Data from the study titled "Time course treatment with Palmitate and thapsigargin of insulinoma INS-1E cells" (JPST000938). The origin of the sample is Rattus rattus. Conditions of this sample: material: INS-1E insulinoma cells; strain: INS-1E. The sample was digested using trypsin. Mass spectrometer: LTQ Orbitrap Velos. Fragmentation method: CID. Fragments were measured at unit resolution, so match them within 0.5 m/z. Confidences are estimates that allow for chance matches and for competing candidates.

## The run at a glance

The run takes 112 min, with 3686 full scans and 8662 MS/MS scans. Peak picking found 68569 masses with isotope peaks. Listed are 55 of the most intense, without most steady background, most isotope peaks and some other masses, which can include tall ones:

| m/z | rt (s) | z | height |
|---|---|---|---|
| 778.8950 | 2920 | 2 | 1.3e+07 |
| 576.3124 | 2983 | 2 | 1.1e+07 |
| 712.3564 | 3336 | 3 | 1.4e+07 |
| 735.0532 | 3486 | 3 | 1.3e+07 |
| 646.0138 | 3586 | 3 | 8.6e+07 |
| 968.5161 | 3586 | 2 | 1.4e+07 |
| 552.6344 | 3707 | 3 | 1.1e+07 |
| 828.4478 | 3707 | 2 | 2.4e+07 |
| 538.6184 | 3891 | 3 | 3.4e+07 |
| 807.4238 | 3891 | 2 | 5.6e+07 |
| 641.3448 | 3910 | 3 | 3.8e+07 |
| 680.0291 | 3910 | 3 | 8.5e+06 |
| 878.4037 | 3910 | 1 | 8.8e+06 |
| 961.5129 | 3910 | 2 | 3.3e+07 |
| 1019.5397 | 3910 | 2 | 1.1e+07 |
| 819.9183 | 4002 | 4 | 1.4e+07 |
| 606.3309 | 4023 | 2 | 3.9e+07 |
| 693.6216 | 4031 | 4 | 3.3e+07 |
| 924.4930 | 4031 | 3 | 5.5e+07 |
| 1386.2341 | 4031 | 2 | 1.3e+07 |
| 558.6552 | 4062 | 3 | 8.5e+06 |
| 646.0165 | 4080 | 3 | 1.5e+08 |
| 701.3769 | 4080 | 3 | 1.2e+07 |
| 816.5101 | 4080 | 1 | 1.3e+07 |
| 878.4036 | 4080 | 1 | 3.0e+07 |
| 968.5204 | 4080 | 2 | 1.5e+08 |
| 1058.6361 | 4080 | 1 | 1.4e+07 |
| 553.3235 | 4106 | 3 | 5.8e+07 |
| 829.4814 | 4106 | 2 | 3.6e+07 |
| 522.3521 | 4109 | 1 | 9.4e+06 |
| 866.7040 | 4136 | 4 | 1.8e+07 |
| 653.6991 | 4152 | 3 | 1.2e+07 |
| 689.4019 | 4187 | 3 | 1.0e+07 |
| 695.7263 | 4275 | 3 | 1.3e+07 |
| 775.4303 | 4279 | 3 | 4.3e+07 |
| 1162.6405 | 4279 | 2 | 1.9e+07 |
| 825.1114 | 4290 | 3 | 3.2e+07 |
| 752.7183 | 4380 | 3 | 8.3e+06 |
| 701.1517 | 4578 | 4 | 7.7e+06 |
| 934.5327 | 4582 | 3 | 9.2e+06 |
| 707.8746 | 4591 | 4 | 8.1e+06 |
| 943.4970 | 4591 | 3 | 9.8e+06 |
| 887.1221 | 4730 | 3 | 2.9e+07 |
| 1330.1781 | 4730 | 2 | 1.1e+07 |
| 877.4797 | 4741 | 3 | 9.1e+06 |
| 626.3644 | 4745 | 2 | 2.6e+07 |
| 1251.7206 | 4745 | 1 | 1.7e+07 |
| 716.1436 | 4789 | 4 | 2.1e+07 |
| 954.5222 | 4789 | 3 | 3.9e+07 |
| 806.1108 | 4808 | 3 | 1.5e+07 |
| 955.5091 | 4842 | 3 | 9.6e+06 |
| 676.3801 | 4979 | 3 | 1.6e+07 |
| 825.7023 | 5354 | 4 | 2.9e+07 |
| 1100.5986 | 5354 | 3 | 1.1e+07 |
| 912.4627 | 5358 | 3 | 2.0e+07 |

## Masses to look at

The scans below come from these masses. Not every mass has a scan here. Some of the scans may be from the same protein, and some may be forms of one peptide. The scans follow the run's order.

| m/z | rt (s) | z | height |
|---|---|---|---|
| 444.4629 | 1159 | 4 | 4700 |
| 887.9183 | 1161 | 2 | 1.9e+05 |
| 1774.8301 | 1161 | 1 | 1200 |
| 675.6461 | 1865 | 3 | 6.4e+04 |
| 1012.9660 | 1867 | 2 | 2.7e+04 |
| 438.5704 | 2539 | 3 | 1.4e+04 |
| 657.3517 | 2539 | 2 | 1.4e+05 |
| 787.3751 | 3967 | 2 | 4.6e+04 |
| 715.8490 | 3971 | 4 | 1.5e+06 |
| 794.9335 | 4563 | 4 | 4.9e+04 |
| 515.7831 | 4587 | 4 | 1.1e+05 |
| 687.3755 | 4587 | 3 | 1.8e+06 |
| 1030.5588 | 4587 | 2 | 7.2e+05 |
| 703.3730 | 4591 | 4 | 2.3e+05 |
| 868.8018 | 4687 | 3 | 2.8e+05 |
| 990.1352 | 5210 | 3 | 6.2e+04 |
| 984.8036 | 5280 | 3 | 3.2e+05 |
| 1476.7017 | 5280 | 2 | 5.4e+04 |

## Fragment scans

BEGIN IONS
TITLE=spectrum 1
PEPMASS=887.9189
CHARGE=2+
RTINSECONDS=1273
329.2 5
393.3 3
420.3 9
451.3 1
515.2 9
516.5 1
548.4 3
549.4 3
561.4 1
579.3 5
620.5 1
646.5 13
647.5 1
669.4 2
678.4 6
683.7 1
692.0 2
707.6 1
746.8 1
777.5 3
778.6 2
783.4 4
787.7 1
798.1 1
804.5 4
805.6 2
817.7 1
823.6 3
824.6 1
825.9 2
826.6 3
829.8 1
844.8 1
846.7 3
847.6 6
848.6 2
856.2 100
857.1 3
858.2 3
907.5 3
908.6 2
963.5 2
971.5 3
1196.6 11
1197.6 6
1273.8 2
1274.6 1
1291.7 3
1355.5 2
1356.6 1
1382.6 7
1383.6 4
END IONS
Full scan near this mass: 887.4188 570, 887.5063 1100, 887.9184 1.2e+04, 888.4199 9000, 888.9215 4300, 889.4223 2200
Call: [iTRAQ8plex]-DIRDYNDADM[Oxidation]AR [90%]
Marked peaks:
  393.3 y3
  579.3 y5
  971.5 y8
  678.4 y11++
  420.3 b1
  804.5 b4
  1196.6 b7
  1382.6 b9
  515.2 b2-H2O
  805.6 b4 isotope
  1197.6 b7 isotope
  1383.6 b9 isotope

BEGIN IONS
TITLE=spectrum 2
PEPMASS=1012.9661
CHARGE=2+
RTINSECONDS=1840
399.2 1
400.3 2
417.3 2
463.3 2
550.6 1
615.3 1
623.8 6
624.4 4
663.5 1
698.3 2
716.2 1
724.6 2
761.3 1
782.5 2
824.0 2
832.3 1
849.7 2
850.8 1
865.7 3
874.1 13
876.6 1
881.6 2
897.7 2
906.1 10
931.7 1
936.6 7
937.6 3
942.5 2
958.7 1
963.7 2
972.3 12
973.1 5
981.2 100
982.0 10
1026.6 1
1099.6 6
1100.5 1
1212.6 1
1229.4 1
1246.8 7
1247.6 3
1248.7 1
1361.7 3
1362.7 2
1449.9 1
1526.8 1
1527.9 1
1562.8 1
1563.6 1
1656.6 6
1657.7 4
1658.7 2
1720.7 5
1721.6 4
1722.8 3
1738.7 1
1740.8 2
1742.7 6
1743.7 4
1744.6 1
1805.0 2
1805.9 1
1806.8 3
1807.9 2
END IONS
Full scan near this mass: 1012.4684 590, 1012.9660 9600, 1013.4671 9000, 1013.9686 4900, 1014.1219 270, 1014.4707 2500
Call: [Acetyl]-GDM[Oxidation]TNSDFYSK[iTRAQ8plex]NQR [99%]
Marked peaks:
  417.3 y3
  936.6 y5
  1099.6 y6
  1246.8 y7
  623.8 y7++
  1361.7 y8
  906.1 y12++
  963.7 y13++
  1722.8 b12
  937.6 y5 isotope
  1100.5 y6 isotope
  1247.6 y7 isotope
  1362.7 y8 isotope

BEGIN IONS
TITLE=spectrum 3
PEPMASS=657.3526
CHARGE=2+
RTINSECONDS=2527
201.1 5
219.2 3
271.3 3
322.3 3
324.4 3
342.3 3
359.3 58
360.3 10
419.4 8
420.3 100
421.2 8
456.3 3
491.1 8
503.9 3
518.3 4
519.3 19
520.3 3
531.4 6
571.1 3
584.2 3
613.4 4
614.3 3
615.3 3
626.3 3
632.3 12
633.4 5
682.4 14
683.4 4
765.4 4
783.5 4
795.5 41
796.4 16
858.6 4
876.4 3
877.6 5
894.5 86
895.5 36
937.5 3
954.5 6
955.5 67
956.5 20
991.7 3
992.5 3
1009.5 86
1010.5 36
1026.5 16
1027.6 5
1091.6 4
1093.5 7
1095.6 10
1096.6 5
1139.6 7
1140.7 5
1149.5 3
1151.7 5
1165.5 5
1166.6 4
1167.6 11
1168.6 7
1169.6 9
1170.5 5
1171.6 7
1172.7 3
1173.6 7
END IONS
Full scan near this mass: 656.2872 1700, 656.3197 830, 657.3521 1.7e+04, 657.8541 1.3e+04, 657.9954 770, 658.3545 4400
Call: [iTRAQ8plex]-DVYTGDALR [99%]
Marked peaks:
  359.3 y3
  531.4 y5
  632.3 y6
  795.5 y7
  894.5 y8
  420.3 b1
  519.3 b2
  682.4 b3
  783.5 b4
  955.5 b6
  1026.5 b7
  1139.6 b8
  271.3 y2-NH3
  342.3 y3-NH3
  456.3 y4-H2O
  615.3 y6-NH3
  876.4 y8-H2O
  765.4 b4-H2O
  937.5 b6-H2O
  360.3 y3 isotope
  421.2 b1 isotope
  520.3 b2 isotope
  633.4 y6 isotope
  683.4 b3 isotope
  796.4 y7 isotope
  895.5 y8 isotope
  956.5 b6 isotope
  1027.6 b7 isotope
  1140.7 b8 isotope

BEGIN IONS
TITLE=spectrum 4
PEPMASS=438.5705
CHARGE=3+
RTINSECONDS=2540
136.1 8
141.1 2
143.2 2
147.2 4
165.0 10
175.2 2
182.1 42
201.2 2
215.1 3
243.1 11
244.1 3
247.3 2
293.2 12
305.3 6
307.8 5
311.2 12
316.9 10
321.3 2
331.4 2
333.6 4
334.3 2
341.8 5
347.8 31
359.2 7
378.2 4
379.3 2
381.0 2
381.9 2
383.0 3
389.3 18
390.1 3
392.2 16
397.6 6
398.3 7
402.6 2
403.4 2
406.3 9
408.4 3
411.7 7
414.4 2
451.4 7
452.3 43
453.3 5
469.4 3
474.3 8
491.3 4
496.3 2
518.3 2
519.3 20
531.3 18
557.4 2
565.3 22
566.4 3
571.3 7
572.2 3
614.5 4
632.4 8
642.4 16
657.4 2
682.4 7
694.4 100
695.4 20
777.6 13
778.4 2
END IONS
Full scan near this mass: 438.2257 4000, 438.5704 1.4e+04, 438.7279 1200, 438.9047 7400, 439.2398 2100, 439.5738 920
Same neutral mass as scan 3, at another charge and at about the same time. The peaks in common include that scan's b2, b3, y3, y5 and y6.
Call: [iTRAQ8plex]-DVYTGDALR [99%]
Marked peaks:
  175.2 y1
  359.2 y3
  474.3 y4
  531.3 y5
  632.4 y6
  316.9 y6++
  398.3 y7++
  519.3 b2
  682.4 b3
  389.3 y7-H2O++
  491.3 a2
  392.2 a1 or b4++
  136.1 immonium Y

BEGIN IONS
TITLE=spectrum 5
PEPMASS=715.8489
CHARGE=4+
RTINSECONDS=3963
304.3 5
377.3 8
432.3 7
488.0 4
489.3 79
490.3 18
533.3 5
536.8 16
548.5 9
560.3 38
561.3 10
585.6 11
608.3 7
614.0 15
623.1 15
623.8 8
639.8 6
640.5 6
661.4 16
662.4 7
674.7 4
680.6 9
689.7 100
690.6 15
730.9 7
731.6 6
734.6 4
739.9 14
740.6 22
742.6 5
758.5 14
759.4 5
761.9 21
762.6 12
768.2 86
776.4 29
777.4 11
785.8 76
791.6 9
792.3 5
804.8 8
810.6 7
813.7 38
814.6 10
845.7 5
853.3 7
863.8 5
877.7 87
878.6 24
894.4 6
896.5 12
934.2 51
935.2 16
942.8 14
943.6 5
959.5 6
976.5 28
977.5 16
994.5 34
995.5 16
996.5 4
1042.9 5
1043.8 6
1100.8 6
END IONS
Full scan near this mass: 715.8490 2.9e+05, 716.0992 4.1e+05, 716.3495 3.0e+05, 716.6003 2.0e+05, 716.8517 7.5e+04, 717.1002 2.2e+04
Call: not identified

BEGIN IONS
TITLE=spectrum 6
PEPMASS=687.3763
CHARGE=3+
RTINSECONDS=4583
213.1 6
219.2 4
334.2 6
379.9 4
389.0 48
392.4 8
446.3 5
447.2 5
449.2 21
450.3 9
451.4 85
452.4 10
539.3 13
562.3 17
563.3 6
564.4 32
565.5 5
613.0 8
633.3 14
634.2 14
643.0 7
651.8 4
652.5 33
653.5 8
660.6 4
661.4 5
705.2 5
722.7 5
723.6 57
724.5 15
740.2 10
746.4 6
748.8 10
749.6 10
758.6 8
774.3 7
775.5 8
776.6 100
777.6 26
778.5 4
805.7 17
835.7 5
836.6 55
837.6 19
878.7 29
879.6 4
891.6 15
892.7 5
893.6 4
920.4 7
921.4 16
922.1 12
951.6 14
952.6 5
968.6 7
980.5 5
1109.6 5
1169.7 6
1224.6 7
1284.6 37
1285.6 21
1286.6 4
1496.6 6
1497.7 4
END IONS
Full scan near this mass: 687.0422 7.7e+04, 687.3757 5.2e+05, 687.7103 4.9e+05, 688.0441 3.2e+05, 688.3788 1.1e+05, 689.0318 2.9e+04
Call: [iTRAQ8plex]-SFLALDW[Dioxidation]DPDLK[iTRAQ8plex] [90%]
Marked peaks:
  451.4 y1
  564.4 y2
  776.6 y4
  389.0 y4++
  891.6 y5
  446.3 y5++
  1109.6 y6
  1224.6 y7
  613.0 y7++
  705.2 y9++
  392.4 b1
  539.3 b2
  652.5 b3
  723.6 b4
  836.6 b5
  951.6 b6
  1169.7 b7
  1284.6 b8
  643.0 b8++
  748.8 b10++
  805.7 b11++
  758.6 y4-H2O
  660.6 y8-H2O++
  740.2 b10-H2O++
  452.4 y1 isotope
  565.5 y2 isotope
  653.5 b3 isotope
  724.5 b4 isotope
  777.6 y4 isotope
  837.6 b5 isotope
  892.7 y5 isotope
  952.6 b6 isotope
  1285.6 b8 isotope

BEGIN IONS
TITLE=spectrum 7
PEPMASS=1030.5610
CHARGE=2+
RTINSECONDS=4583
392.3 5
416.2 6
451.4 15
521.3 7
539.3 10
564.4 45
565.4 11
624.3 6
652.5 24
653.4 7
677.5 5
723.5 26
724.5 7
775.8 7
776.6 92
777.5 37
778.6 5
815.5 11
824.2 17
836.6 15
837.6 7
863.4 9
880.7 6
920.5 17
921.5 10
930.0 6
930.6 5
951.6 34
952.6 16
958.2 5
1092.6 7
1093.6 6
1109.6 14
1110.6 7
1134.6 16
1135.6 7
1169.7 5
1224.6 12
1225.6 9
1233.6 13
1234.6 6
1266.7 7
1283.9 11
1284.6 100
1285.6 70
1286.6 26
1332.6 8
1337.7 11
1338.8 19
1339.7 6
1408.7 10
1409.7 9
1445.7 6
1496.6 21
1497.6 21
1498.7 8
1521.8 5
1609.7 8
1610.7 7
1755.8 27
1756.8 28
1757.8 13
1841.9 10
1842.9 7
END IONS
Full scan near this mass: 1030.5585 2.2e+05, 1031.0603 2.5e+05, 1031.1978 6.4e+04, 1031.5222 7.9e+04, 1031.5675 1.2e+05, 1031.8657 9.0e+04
The same neutral mass as scan 6, at another charge and at about the same time. The peaks in common include scan 6's b6, b7, b8, y1, y2, y4, y6 and y7.
Call: [iTRAQ8plex]-SFLALDW[Dioxidation]DPDLK[iTRAQ8plex] [90%]
Marked peaks:
  451.4 y1
  564.4 y2
  776.6 y4
  1109.6 y6
  1224.6 y7
  1337.7 y8
  1408.7 y9
  1521.8 y10
  392.3 b1
  539.3 b2
  652.5 b3
  723.5 b4
  836.6 b5
  951.6 b6
  1169.7 b7
  1284.6 b8
  1496.6 b10
  1609.7 b11
  1092.6 y6-NH3
  521.3 b2-H2O
  1266.7 b8-H2O
  624.3 a3
  565.4 y2 isotope
  653.4 b3 isotope
  724.5 b4 isotope
  777.5 y4 isotope
  837.6 b5 isotope
  952.6 b6 isotope
  1110.6 y6 isotope
  1225.6 y7 isotope
  1285.6 b8 isotope
  1409.7 y9 isotope
  1497.6 b10 isotope
  1610.7 b11 isotope

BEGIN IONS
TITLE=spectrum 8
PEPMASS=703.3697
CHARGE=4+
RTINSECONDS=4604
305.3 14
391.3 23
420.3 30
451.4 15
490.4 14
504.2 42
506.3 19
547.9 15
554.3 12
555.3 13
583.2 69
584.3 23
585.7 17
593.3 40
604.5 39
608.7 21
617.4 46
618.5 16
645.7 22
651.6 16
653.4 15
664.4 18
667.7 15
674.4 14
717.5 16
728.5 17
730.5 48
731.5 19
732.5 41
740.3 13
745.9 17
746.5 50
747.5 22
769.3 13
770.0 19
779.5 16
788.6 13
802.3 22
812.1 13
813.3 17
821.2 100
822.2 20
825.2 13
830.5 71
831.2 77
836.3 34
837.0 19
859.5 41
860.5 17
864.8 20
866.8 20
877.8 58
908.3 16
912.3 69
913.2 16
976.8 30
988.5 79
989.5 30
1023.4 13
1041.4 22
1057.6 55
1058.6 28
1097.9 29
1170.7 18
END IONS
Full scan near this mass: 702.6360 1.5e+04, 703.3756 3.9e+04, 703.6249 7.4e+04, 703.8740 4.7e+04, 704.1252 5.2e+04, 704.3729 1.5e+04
Call: [iTRAQ8plex]-DYFEEYGK[iTRAQ8plex]ID[Dehydrated]TIEIITDR [45%]; or [iTRAQ8plex]-DYFEEYGK[iTRAQ8plex]IDT[Dehydrated]IEIITDR [35%]; or [iTRAQ8plex]-DYFEEYGK[iTRAQ8plex]IDTIE[Dehydrated]IITDR [5%]
Marked peaks, taking the likeliest candidate:
  391.3 y3
  504.2 y4
  617.4 y5
  746.5 y6
  1057.6 y9
  1170.7 y10
  802.3 y11++
  830.5 y12++
  554.3 y12+++
  912.3 y13++
  608.7 y13+++
  1041.4 y15++
  420.3 b1
  583.2 b2
  730.5 b3
  988.5 b5
  821.2 b8++
  877.8 b9++
  1097.9 b13++
  728.5 y6-H2O
  555.3 a2
  859.5 y7 or b4
  976.8 y14++ or b11++
  584.3 b2 isotope
  618.5 y5 isotope
  731.5 b3 isotope
  747.5 y6 isotope
  989.5 b5 isotope
  1058.6 y9 isotope

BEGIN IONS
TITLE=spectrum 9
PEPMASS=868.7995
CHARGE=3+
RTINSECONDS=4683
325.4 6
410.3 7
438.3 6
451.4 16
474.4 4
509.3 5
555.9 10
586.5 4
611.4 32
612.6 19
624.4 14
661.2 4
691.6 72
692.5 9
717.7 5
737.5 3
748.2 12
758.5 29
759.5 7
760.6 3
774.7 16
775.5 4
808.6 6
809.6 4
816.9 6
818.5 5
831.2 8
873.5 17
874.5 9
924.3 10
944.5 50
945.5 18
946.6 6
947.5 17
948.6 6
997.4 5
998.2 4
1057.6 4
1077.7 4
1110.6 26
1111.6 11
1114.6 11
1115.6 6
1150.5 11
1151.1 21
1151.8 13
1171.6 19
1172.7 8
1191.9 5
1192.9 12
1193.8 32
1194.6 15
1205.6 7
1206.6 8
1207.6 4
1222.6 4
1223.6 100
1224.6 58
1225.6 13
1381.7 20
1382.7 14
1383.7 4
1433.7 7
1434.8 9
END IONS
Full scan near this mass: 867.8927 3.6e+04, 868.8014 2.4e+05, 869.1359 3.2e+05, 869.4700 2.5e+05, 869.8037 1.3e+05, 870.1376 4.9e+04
Call: unknown

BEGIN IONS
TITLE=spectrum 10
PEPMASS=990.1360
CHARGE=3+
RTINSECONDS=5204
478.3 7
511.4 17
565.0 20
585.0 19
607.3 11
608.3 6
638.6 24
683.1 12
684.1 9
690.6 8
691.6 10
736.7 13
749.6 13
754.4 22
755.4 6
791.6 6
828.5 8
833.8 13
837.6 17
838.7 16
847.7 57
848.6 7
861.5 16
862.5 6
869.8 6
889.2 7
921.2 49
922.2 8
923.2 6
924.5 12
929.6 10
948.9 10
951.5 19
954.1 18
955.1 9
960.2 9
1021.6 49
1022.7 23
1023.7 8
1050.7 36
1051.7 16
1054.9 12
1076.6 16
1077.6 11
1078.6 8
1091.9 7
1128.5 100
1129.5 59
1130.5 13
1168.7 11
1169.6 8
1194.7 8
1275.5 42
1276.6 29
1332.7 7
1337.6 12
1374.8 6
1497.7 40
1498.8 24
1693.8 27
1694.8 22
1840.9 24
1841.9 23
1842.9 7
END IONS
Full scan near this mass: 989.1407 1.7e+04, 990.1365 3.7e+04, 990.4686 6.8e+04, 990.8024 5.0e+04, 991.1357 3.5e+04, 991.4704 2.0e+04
Call: no peptide assigned

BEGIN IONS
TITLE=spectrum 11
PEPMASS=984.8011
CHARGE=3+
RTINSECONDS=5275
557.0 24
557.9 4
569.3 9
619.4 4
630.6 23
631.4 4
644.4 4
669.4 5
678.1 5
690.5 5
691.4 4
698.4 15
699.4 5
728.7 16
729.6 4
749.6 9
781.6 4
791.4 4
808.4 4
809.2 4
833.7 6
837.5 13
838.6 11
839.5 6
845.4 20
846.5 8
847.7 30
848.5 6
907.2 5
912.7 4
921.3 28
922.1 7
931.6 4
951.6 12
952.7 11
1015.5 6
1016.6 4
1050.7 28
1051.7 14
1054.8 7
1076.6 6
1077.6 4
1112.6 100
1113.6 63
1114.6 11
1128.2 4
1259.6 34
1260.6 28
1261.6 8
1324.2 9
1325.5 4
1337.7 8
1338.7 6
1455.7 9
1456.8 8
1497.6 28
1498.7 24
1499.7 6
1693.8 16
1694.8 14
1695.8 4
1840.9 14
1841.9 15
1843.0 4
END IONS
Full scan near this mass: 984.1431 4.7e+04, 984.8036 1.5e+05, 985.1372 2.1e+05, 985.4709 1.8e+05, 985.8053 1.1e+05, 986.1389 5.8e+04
Call: [iTRAQ8plex]-SLNAFNVGDDC[Carbamidomethyl]PVFPGLFEFC[Carbamidomethyl]SR [99%]
Marked peaks:
  569.3 y4
  698.4 y5
  845.4 y6
  1015.5 y8
  1112.6 y9
  557.0 y9++
  1259.6 y10
  630.6 y10++
  1455.7 y12
  728.7 y12++
  808.4 y13++
  619.4 b3
  690.5 b4
  837.5 b5
  951.6 b6
  1050.7 b7
  1337.7 b10
  1497.6 b11
  749.6 b11++
  1693.8 b13
  847.7 b13++
  1840.9 b14
  921.3 b14++
  1128.2 b18++
  699.4 y5 isotope
  846.5 y6 isotope
  1016.6 y8 isotope
  1051.7 b7 isotope
  1113.6 y9 isotope
  1260.6 y10 isotope
  1338.7 b10 isotope
  1456.8 y12 isotope
  1498.7 b11 isotope
  1694.8 b13 isotope
  1841.9 b14 isotope

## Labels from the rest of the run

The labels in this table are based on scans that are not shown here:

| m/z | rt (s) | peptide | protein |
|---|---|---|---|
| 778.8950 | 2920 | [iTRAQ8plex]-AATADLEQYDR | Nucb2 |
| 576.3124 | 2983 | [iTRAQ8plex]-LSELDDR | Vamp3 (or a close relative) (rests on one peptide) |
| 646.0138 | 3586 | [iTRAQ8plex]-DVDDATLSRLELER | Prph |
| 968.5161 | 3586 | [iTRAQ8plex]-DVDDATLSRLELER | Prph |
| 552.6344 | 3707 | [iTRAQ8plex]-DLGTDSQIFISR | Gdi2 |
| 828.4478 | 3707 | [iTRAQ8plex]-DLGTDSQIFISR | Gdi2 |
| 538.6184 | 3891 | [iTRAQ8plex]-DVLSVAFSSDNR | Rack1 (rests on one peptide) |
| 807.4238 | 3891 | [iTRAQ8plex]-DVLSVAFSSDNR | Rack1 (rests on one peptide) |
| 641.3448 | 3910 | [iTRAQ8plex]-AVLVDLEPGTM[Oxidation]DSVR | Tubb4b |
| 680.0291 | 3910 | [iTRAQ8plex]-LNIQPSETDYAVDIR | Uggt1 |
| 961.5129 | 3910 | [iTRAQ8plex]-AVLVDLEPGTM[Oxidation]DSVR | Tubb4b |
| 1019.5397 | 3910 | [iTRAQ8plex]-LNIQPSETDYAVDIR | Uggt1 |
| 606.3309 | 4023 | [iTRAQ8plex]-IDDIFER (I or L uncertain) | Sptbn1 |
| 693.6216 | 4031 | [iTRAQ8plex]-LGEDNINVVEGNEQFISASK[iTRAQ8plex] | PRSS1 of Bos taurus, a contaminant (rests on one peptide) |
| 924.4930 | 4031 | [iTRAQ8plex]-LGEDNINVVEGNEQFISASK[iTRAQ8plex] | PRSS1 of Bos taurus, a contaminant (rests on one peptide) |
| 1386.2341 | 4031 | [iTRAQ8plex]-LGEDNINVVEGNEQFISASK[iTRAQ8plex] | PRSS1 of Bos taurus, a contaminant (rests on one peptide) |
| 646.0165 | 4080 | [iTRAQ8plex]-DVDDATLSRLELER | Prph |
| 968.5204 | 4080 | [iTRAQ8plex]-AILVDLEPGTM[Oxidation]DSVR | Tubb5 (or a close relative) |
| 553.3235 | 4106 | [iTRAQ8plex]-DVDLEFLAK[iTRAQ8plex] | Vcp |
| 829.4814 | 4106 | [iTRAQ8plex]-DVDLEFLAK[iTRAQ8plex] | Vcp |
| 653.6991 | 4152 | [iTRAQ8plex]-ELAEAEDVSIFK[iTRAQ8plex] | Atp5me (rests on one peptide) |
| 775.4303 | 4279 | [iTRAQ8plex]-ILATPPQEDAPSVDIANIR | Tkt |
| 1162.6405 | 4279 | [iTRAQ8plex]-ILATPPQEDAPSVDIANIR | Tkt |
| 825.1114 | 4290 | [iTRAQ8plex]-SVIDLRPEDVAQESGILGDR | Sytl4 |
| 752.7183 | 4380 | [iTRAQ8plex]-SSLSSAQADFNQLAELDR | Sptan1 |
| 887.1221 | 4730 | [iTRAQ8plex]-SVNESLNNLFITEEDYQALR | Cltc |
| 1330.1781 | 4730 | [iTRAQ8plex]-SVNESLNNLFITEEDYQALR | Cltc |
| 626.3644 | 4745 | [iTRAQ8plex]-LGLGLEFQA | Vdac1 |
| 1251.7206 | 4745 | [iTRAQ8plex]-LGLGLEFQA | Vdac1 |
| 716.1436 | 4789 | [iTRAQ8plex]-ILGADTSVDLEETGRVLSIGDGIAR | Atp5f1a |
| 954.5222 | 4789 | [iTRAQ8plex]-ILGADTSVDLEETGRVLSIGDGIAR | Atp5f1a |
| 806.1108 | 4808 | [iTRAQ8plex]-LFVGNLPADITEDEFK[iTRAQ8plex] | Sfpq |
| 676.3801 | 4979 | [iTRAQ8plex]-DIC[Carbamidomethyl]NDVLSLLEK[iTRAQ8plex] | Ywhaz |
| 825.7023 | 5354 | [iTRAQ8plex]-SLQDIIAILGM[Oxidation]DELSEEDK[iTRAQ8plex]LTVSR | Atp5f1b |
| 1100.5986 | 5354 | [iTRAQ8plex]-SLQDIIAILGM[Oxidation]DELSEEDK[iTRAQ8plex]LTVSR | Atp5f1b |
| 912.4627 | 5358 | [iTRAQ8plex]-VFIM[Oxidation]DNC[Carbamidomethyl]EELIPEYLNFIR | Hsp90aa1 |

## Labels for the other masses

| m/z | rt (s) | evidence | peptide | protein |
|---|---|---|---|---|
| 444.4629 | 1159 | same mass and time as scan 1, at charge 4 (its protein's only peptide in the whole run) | [iTRAQ8plex]-DIRDYNDADM[Oxidation]AR | Mesd (rests on one peptide) |
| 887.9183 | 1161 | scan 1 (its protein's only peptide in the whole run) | [iTRAQ8plex]-DIRDYNDADM[Oxidation]AR | Mesd (rests on one peptide) |
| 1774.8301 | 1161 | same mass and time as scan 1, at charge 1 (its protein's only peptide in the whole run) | [iTRAQ8plex]-DIRDYNDADM[Oxidation]AR | Mesd (rests on one peptide) |
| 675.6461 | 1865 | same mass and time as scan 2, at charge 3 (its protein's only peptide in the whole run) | [Acetyl]-GDM[Oxidation]TNSDFYSK[iTRAQ8plex]NQR | Atp2b2 (rests on one peptide) |
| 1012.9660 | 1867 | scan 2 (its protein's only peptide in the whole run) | [Acetyl]-GDM[Oxidation]TNSDFYSK[iTRAQ8plex]NQR | Atp2b2 (rests on one peptide) |
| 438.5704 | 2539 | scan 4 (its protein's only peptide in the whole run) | [iTRAQ8plex]-DVYTGDALR | Psmb1 (rests on one peptide) |
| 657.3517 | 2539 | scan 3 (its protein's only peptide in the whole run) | [iTRAQ8plex]-DVYTGDALR | Psmb1 (rests on one peptide) |
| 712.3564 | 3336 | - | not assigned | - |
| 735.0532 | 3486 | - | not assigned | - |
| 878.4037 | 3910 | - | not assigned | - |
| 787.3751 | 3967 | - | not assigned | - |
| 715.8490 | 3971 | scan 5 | not assigned | - |
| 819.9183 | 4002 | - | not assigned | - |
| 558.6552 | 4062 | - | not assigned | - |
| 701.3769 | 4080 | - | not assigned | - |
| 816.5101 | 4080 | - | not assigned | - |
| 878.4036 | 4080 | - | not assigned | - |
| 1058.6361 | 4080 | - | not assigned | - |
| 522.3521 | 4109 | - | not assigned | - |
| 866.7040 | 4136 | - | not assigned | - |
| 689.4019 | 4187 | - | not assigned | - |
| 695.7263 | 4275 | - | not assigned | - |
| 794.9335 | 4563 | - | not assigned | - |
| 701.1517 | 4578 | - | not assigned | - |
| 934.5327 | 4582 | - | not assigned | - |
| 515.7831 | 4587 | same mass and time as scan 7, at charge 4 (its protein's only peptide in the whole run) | [iTRAQ8plex]-SFLALDW[Dioxidation]DPDLK[iTRAQ8plex] | Usp15 (rests on one peptide) |
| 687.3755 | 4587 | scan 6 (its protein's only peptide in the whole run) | [iTRAQ8plex]-SFLALDW[Dioxidation]DPDLK[iTRAQ8plex] | Usp15 (rests on one peptide) |
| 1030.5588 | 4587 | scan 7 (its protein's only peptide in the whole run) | [iTRAQ8plex]-SFLALDW[Dioxidation]DPDLK[iTRAQ8plex] | Usp15 (rests on one peptide) |
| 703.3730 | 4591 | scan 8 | [iTRAQ8plex]-DYFEEYGK[iTRAQ8plex]ID[Dehydrated]TIEIITDR (site uncertain) | Hnrnpa2b1 |
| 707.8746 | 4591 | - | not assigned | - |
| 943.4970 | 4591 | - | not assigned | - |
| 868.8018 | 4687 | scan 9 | not assigned | - |
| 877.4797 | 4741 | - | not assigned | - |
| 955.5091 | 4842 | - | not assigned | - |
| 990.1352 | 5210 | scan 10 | not assigned | - |
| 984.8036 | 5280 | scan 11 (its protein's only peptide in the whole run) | [iTRAQ8plex]-SLNAFNVGDDC[Carbamidomethyl]PVFPGLFEFC[Carbamidomethyl]SR | Hdac3 (rests on one peptide) |
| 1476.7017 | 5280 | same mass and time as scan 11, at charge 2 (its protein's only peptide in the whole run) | [iTRAQ8plex]-SLNAFNVGDDC[Carbamidomethyl]PVFPGLFEFC[Carbamidomethyl]SR | Hdac3 (rests on one peptide) |